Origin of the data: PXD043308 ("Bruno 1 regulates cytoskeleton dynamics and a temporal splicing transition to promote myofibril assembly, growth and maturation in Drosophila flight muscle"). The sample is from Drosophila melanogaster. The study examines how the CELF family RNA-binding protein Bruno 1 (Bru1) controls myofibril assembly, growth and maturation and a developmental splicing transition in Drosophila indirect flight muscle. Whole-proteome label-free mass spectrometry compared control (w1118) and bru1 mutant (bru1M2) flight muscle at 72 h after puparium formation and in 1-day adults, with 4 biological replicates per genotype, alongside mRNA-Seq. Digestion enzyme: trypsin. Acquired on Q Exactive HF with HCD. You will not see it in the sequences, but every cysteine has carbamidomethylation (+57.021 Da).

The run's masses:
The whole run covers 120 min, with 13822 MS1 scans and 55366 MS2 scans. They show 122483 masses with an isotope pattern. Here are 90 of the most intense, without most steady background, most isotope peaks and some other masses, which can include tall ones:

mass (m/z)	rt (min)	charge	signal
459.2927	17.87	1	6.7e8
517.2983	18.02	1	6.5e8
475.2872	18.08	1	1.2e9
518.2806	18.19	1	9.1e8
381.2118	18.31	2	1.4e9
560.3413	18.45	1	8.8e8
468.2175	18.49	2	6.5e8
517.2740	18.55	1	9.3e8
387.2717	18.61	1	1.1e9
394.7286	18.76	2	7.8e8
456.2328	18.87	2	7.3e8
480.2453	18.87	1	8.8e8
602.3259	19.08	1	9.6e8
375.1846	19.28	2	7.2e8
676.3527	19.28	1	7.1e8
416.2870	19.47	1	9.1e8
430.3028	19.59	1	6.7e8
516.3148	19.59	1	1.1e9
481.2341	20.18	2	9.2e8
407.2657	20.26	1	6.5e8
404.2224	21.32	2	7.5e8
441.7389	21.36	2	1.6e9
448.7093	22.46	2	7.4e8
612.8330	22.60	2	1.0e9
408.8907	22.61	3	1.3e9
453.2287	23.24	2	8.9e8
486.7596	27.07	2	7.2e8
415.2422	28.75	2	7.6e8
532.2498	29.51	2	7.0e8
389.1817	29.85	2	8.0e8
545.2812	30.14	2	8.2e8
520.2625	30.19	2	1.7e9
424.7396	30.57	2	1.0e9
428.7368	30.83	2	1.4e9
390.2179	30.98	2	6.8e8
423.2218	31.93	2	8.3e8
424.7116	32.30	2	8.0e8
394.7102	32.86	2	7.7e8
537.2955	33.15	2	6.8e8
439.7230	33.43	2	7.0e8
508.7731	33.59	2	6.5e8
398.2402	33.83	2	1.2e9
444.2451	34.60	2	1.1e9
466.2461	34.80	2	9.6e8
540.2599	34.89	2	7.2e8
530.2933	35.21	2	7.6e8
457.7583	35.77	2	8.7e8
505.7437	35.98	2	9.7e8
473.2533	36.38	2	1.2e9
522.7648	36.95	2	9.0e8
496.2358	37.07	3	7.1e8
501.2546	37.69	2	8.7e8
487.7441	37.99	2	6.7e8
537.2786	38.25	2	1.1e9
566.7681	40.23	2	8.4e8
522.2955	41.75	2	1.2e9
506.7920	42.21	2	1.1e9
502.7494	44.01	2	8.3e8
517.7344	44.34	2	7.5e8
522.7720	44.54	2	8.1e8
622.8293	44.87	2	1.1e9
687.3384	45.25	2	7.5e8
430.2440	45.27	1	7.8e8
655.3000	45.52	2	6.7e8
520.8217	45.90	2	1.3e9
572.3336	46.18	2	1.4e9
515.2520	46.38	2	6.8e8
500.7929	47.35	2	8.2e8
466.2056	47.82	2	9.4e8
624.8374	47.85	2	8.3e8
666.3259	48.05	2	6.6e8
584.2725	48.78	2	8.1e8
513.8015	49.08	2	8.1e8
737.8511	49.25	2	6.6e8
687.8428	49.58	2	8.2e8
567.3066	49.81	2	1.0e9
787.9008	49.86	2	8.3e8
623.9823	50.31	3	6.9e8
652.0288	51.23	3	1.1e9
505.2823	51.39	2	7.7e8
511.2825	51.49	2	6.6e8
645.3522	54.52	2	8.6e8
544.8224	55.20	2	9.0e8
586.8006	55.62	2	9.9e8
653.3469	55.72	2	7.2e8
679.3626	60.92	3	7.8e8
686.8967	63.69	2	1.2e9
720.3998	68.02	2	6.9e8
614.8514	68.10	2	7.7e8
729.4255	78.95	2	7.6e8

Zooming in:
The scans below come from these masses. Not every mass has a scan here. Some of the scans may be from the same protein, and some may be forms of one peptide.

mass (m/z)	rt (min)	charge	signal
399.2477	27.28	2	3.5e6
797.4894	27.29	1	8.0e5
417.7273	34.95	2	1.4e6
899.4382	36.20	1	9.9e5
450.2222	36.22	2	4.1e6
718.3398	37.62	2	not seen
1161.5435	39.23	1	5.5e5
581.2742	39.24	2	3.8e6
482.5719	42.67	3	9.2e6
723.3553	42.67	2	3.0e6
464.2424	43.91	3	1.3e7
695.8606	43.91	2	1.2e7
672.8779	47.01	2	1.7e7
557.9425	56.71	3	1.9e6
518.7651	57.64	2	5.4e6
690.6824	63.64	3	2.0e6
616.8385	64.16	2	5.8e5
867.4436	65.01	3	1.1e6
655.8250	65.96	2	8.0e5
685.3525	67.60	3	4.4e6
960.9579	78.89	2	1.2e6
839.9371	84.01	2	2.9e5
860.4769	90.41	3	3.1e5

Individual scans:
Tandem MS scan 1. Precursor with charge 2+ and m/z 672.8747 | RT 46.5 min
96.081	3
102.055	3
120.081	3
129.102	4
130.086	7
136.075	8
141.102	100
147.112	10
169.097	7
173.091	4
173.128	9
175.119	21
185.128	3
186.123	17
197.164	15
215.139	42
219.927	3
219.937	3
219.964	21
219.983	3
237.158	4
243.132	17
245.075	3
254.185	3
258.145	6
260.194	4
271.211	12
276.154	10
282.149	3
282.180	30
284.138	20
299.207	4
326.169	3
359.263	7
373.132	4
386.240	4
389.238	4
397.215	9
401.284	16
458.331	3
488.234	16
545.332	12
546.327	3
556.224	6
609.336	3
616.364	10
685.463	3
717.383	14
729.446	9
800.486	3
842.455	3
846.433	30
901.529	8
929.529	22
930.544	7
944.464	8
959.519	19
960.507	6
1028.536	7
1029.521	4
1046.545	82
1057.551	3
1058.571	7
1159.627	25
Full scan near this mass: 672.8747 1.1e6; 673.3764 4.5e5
Marked peaks: 175.119 is y1, 846.433 is y8, 959.519 is y9, 1046.545 is y10, 1159.627 is y11, 186.123 is b2, 299.207 is b3, 386.240 is b4, 1028.536 is y10-H2O, 1029.521 is y10-NH3, 169.097 is b2-NH3, 282.180 is b3-NH3, 271.211 is a3, 102.055 is immonium E
Proposed sequence: GKLSLVDLAGSER
Probability: 65%
Also possible: nothing close

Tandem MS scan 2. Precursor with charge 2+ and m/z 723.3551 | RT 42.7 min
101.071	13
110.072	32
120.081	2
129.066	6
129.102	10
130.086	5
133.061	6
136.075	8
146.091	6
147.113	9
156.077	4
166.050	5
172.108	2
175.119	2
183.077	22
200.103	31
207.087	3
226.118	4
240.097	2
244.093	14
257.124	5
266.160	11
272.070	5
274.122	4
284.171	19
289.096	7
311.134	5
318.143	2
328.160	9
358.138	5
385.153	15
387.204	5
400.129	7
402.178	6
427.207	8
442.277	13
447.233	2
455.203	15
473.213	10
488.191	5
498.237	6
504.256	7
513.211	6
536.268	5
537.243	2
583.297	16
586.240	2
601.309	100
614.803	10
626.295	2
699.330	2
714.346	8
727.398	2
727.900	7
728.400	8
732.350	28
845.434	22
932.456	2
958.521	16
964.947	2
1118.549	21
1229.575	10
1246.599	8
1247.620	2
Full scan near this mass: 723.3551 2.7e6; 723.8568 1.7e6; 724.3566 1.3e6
Marked peaks: 147.113 is y1, 284.171 is y2, 447.233 is y3, 504.256 is y4, 601.309 is y5, 732.350 is y6, 845.434 is y7, 958.521 is y8, 1118.549 is y9, 1246.599 is y10, 200.103 is b2, 328.160 is b3, 488.191 is b4, 129.102 is y1-H2O, 130.086 is y1-NH3, 266.160 is y2-H2O, 1229.575 is y10-NH3, 183.077 is b2-NH3, 311.134 is b3-NH3, 172.108 is a2, 714.346 is precursor-H2O 2+, 257.124 is int(QQ), 274.122 is int(CL), 289.096 is int(QC), 318.143 is int(PGY), 387.204 is int(CLL), 402.178 is int(QCL), 455.203 is int(PGYH), 101.071 is immonium Q, 110.072 is immonium H, 136.075 is immonium Y
Proposed sequence: AQQCLLMPGYHK
Probability: 99%
Also possible: nothing close

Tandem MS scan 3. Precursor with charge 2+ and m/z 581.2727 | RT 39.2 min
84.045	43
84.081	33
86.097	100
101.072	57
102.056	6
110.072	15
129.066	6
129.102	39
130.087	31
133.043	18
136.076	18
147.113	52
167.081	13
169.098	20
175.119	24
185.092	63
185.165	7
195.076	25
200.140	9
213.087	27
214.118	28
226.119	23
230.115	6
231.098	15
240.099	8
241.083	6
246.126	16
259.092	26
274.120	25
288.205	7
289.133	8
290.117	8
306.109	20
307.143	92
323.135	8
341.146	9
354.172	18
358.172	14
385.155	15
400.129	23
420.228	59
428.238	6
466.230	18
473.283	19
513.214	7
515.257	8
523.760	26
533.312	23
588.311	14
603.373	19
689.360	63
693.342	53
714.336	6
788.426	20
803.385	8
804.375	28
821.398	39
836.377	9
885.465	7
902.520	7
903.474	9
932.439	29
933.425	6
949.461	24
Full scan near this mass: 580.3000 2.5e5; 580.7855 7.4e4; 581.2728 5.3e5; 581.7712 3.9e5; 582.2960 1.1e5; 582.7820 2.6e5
Marked peaks: 147.113 is y1, 307.143 is y2, 420.228 is y3, 533.312 is y4, 693.342 is y5, 821.398 is y6, 949.461 is y7, 523.760 is y8 2+, 213.087 is b2, 341.146 is b3, 129.102 is y1-H2O, 130.087 is y1-NH3, 289.133 is y2-H2O, 290.117 is y2-NH3, 804.375 is y6-NH3, 932.439 is y7-NH3, 195.076 is b2-H2O, 323.135 is b3-H2O, 185.092 is a2, 226.119 is int(PQ), 246.126 is int(CI-CO), 274.120 is int(CI), 84.045 is immonium Q-NH3, 84.081 is immonium K-NH3, 86.097 is immonium L/I, 101.072 is immonium Q, 133.043 is immonium C(cam)
Proposed sequence: DPQQCILCK
Probability: 99%
Also possible: nothing close

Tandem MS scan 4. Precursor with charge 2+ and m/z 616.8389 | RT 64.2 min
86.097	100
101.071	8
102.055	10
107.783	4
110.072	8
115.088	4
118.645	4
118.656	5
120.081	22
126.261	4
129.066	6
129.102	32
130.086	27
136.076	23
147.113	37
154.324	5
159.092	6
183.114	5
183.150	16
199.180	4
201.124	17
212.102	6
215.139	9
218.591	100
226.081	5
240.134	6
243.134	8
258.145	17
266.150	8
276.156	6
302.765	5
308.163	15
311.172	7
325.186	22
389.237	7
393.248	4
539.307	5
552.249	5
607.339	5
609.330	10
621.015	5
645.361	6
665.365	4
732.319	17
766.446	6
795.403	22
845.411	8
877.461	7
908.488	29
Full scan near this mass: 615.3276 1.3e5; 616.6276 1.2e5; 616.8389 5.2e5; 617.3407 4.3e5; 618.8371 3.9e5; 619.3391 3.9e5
Marked peaks: 147.113 is y1, 393.248 is y3, 609.330 is y5, 795.403 is y6, 908.488 is y7, 212.102 is b2, 325.186 is b3, 129.102 is y1-H2O, 130.086 is y1-NH3, 308.163 is b3-NH3, 86.097 is immonium L/I, 102.055 is immonium E, 120.081 is immonium F, 159.092 is immonium W
Proposed sequence: NPIIWSEFVK
Probability: 99%
Also possible: nothing close

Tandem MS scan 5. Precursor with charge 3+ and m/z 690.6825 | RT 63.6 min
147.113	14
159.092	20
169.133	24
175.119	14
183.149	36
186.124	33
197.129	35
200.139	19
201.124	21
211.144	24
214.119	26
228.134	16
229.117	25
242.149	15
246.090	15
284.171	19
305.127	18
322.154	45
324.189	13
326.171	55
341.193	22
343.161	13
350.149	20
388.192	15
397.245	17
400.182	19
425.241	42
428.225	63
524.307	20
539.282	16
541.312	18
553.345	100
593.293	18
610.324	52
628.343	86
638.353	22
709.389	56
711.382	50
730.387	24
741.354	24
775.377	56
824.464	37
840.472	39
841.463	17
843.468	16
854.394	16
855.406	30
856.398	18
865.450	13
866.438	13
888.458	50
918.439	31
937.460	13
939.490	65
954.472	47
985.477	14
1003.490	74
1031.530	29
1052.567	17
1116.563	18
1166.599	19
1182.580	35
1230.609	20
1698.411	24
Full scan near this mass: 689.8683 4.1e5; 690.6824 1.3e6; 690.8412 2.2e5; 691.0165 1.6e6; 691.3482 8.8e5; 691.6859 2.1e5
Marked peaks: 147.113 is y1, 284.171 is y2, 341.193 is y3, 428.225 is y4, 541.312 is y5, 628.343 is y6, 775.377 is y7, 388.192 is y7 2+, 888.458 is y8, 1003.490 is y9, 1116.563 is y10, 1230.609 is y11, 937.460 is y17 2+, 197.129 is b2, 425.241 is b4, 524.307 is b5, 638.353 is b6, 709.389 is b7, 954.472 is b9, 1182.580 is b11, 610.324 is y6-H2O, 711.382 is y7-CH4SO, 824.464 is y8-CH4SO, 939.490 is y9-CH4SO, 985.477 is y9-H2O, 1052.567 is y10-CH4SO, 169.133 is a2, 397.245 is a4, 183.149 is int(PL-CO), 186.124 is int(VN-CO), 200.139 is int(NI-CO), 201.124 is int(SI), 211.144 is int(PL), 214.119 is int(VN), 228.134 is int(NI), 229.117 is int(LD), 246.090 is int(MN), 326.171 is int(PLD), 343.161 is int(NID), 400.182 is int(DVNA), 539.282 is int(PLDVN)
Proposed sequence: VPLDVNAMNIDLM(ox)SISGHK
Probability: 95%
Also possible: nothing close

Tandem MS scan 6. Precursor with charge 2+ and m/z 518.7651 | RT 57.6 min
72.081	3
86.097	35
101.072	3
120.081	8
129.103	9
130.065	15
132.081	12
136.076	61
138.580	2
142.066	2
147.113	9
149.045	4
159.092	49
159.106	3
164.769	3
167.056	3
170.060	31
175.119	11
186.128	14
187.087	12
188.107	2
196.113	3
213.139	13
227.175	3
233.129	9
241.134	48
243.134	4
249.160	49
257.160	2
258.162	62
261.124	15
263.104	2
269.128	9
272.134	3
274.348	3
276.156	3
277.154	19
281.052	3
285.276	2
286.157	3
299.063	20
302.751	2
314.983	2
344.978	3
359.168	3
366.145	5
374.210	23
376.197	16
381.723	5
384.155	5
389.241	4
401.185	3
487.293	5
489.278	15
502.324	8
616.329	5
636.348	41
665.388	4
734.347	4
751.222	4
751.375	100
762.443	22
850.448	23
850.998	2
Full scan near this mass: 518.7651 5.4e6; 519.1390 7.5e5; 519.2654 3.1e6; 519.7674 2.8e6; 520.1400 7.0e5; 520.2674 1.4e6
Marked peaks: 175.119 is y1, 376.197 is y3, 489.278 is y4, 636.348 is y5, 751.375 is y6, 850.448 is y7, 286.157 is b2, 401.185 is b3, 272.134 is y2-NH3, 359.168 is y3-NH3, 734.347 is y6-NH3, 258.162 is a2, 263.104 is int(DF), 72.081 is immonium V, 86.097 is immonium L/I, 120.081 is immonium F, 159.092 is immonium W
Proposed sequence: WVDFLSNR
Probability: 99%
Also possible: nothing close

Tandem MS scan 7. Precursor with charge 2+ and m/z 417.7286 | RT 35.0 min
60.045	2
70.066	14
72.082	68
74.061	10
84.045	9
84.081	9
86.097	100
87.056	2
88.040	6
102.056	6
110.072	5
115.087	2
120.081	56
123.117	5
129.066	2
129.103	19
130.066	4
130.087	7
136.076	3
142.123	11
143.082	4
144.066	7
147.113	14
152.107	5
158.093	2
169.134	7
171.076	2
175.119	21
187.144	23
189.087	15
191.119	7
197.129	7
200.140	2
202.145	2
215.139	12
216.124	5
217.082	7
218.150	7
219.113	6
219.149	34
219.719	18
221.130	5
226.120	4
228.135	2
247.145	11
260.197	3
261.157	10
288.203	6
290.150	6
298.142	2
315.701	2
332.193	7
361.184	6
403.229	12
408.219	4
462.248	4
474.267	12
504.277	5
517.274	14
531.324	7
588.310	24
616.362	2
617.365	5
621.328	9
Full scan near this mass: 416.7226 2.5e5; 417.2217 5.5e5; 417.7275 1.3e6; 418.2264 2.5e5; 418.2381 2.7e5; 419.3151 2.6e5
Marked peaks: none
Proposed sequence: not identified

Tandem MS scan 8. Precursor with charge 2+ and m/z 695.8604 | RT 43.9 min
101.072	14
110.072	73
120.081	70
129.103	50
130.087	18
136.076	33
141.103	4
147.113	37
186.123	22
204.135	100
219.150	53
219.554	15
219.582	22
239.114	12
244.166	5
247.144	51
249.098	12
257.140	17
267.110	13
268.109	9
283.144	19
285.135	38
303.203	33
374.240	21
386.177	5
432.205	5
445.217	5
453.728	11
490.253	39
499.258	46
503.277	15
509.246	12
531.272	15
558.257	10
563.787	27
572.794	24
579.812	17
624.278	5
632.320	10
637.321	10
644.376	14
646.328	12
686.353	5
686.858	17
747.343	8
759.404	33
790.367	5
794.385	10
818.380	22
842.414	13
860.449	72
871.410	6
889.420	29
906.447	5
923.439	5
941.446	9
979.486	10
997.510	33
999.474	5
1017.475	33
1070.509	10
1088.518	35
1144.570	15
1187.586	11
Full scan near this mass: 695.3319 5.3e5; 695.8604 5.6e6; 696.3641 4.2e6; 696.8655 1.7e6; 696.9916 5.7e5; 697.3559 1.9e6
Marked peaks: 147.113 is y1, 204.135 is y2, 303.203 is y3, 374.240 is y4, 644.376 is y7, 759.404 is y8, 860.449 is y9, 997.510 is y10, 499.258 is y10 2+, 1144.570 is y11, 572.794 is y11 2+, 646.328 is y12 2+, 247.144 is b2, 531.272 is b4, 632.320 is b5, 747.343 is b6, 818.380 is b7, 889.420 is b8, 445.217 is b8 2+, 1017.475 is b9, 509.246 is b9 2+, 1088.518 is b10, 1187.586 is b11, 129.103 is y1-H2O, 130.087 is y1-NH3, 186.123 is y2-H2O, 979.486 is y10-H2O, 490.253 is y10-H2O 2+, 563.787 is y11-H2O 2+, 637.321 is y12-H2O 2+, 871.410 is b8-H2O, 999.474 is b9-H2O, 1070.509 is b10-H2O, 219.150 is a2, 503.277 is a4, 686.858 is precursor-H2O 2+, 239.114 is int(HT), 257.140 is int(FH-CO), 285.135 is int(FH), 432.205 is int(FFH), 101.072 is immonium Q, 110.072 is immonium H, 120.081 is immonium F
Proposed sequence: VFFHTDAAQAVGK
Probability: 99%
Also possible: nothing close

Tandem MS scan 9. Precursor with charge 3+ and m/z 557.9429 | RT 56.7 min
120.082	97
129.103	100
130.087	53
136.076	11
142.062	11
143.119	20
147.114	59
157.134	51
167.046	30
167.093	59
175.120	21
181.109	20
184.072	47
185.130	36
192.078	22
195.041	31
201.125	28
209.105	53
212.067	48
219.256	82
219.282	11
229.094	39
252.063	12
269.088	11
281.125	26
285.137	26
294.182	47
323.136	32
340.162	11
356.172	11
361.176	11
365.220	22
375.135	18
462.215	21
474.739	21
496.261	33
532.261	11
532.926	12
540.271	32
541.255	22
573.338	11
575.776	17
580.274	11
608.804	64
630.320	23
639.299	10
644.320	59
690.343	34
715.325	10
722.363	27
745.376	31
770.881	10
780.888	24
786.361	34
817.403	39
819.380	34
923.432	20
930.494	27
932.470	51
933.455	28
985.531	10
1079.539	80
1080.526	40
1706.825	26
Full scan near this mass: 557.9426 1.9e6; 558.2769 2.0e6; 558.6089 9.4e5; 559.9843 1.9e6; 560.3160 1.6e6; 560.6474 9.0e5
Marked peaks: none
Proposed sequence: not identified

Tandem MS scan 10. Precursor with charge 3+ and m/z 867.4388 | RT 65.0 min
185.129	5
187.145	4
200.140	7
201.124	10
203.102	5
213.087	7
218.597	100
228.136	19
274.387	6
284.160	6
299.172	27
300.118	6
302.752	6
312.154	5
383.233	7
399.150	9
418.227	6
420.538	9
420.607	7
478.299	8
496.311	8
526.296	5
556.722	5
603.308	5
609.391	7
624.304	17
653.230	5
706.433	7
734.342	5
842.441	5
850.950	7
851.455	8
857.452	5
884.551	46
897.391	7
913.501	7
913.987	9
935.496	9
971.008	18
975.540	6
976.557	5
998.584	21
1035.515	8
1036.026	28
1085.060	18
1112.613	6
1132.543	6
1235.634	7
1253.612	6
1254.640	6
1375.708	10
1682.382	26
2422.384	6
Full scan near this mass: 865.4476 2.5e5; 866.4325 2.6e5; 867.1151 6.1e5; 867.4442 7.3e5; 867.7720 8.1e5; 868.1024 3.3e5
Marked peaks: none
Proposed sequence: no peptide assigned

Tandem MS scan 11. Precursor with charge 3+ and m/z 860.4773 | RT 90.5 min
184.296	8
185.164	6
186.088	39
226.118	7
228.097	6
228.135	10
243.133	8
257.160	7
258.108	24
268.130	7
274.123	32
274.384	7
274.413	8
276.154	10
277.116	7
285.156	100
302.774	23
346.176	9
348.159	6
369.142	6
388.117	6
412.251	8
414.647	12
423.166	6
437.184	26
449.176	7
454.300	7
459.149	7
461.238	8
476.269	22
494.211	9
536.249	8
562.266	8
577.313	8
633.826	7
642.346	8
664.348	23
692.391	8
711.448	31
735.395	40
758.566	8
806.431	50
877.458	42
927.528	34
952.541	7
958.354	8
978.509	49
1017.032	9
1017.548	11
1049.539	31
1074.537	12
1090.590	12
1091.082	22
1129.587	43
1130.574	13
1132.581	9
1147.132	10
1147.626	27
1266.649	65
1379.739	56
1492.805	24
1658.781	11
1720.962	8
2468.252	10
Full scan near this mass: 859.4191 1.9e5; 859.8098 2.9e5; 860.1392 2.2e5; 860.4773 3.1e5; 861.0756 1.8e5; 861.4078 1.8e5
Marked peaks: none
Proposed sequence: no peptide assigned

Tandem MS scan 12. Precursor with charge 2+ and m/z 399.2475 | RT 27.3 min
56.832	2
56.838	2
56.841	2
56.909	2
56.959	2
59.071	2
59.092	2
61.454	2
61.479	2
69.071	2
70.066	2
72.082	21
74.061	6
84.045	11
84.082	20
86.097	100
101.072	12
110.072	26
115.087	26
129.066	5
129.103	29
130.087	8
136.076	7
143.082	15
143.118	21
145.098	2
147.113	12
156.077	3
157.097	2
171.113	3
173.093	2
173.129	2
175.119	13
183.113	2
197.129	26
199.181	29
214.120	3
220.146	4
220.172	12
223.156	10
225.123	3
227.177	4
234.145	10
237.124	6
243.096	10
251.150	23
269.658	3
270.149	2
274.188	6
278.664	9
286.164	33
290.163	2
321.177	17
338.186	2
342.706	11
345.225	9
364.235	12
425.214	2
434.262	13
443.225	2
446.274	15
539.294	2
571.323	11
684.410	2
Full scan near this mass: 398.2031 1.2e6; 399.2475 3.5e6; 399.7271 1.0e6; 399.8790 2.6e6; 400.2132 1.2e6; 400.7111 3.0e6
Marked peaks: 147.113 is y1, 234.145 is y2, 321.177 is y3, 434.262 is y4, 571.323 is y5, 286.164 is y5 2+, 684.410 is y6, 342.706 is y6 2+, 227.177 is b2, 364.235 is b3, 129.103 is y1-H2O, 130.087 is y1-NH3, 199.181 is a2, 223.156 is int(LH-CO), 251.150 is int(LH), 338.186 is int(HIS), 425.214 is int(HISS), 84.082 is immonium K-NH3, 86.097 is immonium L/I, 110.072 is immonium H
Proposed sequence: ILHISSK
Probability: 99%
Also possible: nothing close

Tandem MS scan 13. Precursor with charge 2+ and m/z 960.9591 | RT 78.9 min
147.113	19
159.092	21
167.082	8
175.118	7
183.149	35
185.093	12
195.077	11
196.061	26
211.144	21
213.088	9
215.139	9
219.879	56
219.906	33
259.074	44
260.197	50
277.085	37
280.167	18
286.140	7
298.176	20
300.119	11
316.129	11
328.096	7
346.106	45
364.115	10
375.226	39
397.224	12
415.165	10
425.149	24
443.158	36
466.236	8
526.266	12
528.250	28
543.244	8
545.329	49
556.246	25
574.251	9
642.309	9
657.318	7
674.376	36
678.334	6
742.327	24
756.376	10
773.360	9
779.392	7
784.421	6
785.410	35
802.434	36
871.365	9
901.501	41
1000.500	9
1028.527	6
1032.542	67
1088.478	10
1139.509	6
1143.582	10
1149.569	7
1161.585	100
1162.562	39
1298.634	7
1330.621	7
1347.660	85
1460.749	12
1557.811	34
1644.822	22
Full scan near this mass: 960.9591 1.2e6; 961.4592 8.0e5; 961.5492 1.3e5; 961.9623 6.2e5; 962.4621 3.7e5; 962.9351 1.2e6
Marked peaks: 147.113 is y1, 260.197 is y2, 375.226 is y3, 545.329 is y5, 674.376 is y6, 802.434 is y7, 901.501 is y8, 1032.542 is y9, 1161.585 is y10, 1347.660 is y11, 1460.749 is y12, 1557.811 is y13, 779.392 is y13 2+, 1644.822 is y14, 277.085 is b2, 364.115 is b3, 574.251 is b5, 784.421 is y7-H2O, 785.410 is y7-NH3, 1143.582 is y10-H2O, 1330.621 is y11-NH3, 213.088 is b2-CH4SO, 259.074 is b2-H2O, 300.119 is b3-CH4SO, 346.106 is b3-H2O, 443.158 is b4-H2O, 556.246 is b5-H2O, 742.327 is b6-H2O, 871.365 is b7-H2O, 167.082 is int(SP-H2O), 183.149 is int(PL-CO), 185.093 is int(SP), 211.144 is int(PL), 280.167 is int(SPL-H2O), 286.140 is int(GID), 298.176 is int(SPL), 316.129 is int(WE), 397.224 is int(PLW), 526.266 is int(PLWE), 756.376 is int(PLWEMV), 159.092 is immonium W
Proposed sequence: EM(ox)SPLWEMVQEGIDLK
Probability: 99%
Also possible: nothing close

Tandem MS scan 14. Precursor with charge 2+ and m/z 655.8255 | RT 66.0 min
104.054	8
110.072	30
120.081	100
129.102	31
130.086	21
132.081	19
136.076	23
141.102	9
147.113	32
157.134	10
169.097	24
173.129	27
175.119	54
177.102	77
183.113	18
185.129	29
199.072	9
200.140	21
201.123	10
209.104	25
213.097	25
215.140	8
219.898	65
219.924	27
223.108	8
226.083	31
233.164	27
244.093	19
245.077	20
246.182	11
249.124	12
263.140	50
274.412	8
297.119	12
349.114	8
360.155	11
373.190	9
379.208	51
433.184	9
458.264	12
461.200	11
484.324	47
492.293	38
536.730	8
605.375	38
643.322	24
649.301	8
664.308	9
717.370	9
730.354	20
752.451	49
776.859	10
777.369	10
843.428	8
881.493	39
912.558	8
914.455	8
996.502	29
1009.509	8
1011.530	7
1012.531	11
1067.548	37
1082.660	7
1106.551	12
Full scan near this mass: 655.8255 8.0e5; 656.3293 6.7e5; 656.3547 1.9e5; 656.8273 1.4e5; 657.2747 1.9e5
Marked peaks: 175.119 is y1, 379.208 is y3, 492.293 is y4, 605.375 is y5, 752.451 is y6, 881.493 is y7, 996.502 is y8, 1067.548 is y9, 244.093 is b2, 226.083 is b2-H2O, 297.119 is b3-H2O, 120.081 is immonium F
Proposed sequence: ENADEFLLGFR
Probability: 99%
Also possible: nothing close

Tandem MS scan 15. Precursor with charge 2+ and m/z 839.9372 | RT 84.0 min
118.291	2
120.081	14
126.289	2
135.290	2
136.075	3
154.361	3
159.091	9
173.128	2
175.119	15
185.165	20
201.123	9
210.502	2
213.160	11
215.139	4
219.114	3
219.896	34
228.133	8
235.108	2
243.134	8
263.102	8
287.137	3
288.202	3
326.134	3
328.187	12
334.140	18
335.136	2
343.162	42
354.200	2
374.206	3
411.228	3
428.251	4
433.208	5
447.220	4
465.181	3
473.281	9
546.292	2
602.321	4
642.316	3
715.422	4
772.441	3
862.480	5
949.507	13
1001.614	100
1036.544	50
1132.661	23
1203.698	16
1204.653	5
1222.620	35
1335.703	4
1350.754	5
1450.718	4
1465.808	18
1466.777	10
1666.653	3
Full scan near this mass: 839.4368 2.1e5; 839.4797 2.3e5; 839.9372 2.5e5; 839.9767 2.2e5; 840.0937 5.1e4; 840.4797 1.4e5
Marked peaks: 175.119 is y1, 288.202 is y2, 473.281 is y4, 602.321 is y5, 715.422 is y6, 862.480 is y7, 949.507 is y8, 1036.544 is y9, 1222.620 is y10, 1335.703 is y11, 1450.718 is y12, 228.133 is b2, 343.162 is b3, 642.316 is b5, 326.134 is b3-NH3, 120.081 is immonium F, 159.091 is immonium W
Proposed sequence: LNDLWSSFLENALR at M+1
Probability: 99%
Also possible: nothing close

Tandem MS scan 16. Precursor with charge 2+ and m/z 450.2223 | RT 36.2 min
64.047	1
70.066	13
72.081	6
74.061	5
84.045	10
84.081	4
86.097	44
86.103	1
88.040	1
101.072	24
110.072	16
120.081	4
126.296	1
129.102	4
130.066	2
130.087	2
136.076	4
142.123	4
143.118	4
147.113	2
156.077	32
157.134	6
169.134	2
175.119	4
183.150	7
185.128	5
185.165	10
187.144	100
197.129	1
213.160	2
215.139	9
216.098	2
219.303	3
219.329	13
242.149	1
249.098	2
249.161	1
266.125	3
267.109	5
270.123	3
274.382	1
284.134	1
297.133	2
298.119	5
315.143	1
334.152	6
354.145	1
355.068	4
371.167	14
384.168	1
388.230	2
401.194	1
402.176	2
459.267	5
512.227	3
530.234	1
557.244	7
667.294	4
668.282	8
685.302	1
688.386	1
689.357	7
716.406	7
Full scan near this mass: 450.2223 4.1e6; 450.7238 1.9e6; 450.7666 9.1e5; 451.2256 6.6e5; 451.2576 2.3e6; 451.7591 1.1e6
Marked peaks: 156.077 is y1, 284.134 is y2, 371.167 is y3, 557.244 is y4, 685.302 is y5, 215.139 is b2, 266.125 is y2-H2O, 267.109 is y2-NH3, 354.145 is y3-NH3, 270.123 is y4-H2O 2+, 667.294 is y5-H2O, 668.282 is y5-NH3, 334.152 is y5-H2O 2+, 197.129 is b2-H2O, 74.061 is a1, 187.144 is a2, 216.098 is int(SQ), 242.149 is int(IQ), 315.143 is int(QW), 384.168 is int(QWS-H2O), 402.176 is int(QWS), 530.234 is int(QWSQ), 84.045 is immonium Q-NH3, 86.097 is immonium L/I, 101.072 is immonium Q, 110.072 is immonium H
Proposed sequence: TIQWSQH
Probability: 99%
Also possible: nothing close

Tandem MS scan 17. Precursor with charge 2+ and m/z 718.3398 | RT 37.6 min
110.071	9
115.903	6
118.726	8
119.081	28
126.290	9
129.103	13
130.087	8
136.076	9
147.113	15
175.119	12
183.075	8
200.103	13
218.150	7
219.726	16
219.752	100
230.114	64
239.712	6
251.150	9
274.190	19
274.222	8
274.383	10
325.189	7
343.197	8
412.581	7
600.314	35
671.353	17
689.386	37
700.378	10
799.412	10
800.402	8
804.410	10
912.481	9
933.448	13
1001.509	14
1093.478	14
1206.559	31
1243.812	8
Marked peaks: 147.113 is y1, 218.150 is y2, 689.386 is y7, 804.410 is y8, 933.448 is y9, 1093.478 is y10, 1206.559 is y11, 230.114 is b2, 343.197 is b3, 129.103 is y1-H2O, 130.087 is y1-NH3, 325.189 is b3-H2O
Proposed sequence: TQLCEDPSSTVAK
Probability: 99%
Also possible: nothing close

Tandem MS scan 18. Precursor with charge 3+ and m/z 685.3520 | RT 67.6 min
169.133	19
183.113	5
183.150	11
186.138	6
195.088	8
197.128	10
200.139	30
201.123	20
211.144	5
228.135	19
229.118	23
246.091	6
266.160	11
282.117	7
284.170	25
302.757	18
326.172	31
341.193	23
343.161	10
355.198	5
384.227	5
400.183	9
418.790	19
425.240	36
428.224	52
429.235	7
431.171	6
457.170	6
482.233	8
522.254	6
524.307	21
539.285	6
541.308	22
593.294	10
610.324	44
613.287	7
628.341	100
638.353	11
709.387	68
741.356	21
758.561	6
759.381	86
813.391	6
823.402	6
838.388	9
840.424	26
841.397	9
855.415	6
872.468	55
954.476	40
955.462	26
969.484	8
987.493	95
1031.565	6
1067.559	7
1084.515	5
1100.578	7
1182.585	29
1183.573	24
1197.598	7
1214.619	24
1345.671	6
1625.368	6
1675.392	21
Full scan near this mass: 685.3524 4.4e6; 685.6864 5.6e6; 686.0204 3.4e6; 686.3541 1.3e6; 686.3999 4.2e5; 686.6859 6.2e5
Compared with scan 5, this peptide measures about 15.99 Da lighter. The peaks in common include that scan's b7, b9, b11, y2, y3, y4, y5 and y6. Moved by the same mass: scan 5's y7 to 759.381, y8 to 872.468, y9 to 987.493, y10 to 1100.578, y11 to 1214.619.
Marked peaks: 284.170 is y2, 341.193 is y3, 428.224 is y4, 541.308 is y5, 628.341 is y6, 759.381 is y7, 872.468 is y8, 987.493 is y9, 1100.578 is y10, 1214.619 is y11, 1345.671 is y12, 197.128 is b2, 425.240 is b4, 524.307 is b5, 638.353 is b6, 709.387 is b7, 840.424 is b8, 954.476 is b9, 1067.559 is b10, 1182.585 is b11, 266.160 is y2-H2O, 610.324 is y6-H2O, 969.484 is y9-H2O, 1197.598 is y11-NH3, 823.402 is b8-NH3, 169.133 is a2, 183.113 is int(SI-H2O), 183.150 is int(PL-CO), 195.088 is int(GH), 200.139 is int(NI-CO), 201.123 is int(SI), 211.144 is int(PL), 228.135 is int(NI), 229.118 is int(LD), 246.091 is int(MN), 282.117 is int(SGH), 326.172 is int(PLD), 343.161 is int(NID), 400.183 is int(DVNA), 431.171 is int(NAMN), 539.285 is int(PLDVN)
Proposed sequence: VPLDVNAMNIDLMSISGHK
Probability: 80%
Also possible: PVLDVNAMNIDLMSISGHK - 15%
Two adjacent residues could be the other way round.

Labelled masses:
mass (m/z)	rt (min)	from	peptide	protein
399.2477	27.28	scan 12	ILHISSK	Ttc19
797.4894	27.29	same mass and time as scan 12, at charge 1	ILHISSK	Ttc19
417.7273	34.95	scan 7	unknown	-
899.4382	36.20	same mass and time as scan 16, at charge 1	TIQWSQH	Nfs1
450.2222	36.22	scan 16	TIQWSQH	Nfs1
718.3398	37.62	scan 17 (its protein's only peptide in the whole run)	TQLCEDPSSTVAK	SD04017p (Q7K1M4) (rests on one peptide)
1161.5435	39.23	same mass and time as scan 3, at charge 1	DPQQCILCK	mRpS18C
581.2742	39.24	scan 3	DPQQCILCK	mRpS18C
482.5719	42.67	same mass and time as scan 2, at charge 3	AQQCLLMPGYHK	mRpS18C
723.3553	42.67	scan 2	AQQCLLMPGYHK	mRpS18C
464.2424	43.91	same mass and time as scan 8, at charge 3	VFFHTDAAQAVGK	Nfs1
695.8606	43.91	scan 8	VFFHTDAAQAVGK	Nfs1
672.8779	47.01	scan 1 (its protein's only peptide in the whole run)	GKLSLVDLAGSER (uncertain)	Kif3C, if the peptide is right (rests on one peptide)
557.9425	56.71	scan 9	unknown	-
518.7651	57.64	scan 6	WVDFLSNR	Nfs1
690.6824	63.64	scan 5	VPLDVNAMNIDLM(ox)SISGHK	Nfs1
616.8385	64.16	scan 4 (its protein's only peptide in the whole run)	NPIIWSEFVK	CG5065 (rests on one peptide)
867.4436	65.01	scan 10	unknown	-
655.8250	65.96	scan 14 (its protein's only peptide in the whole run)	ENADEFLLGFR	CG8745 (rests on one peptide)
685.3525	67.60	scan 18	VPLDVNAMNIDLMSISGHK (uncertain)	Nfs1, if the peptide is right
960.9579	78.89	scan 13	EM(ox)SPLWEMVQEGIDLK	Nfs1
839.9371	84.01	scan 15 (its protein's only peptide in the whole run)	LNDLWSSFLENALR at M+1	CG5065 (rests on one peptide)
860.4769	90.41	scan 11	unknown	-

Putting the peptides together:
- Scans 2 and 3: 2 peptides of GEO10172p1 (mRpS18C, Q9VA81). These scans cover residues 52-60 and 107-118 of its 140 residues.
- Scans 4 and 15: 2 peptides of Putative fatty acyl-CoA reductase CG5065 (CG5065, A1ZAI5). These scans cover residues 426-435 and 604-617 of its 625 residues.
- Scans 5, 6, 8, 13 and 16: 5 peptides of Cysteine desulfurase, mitochondrial (Nfs1, Q9VKD3). These scans cover residues 232-263, 326-333 and 440-462 of its 462 residues. Scan 18 may belong here too.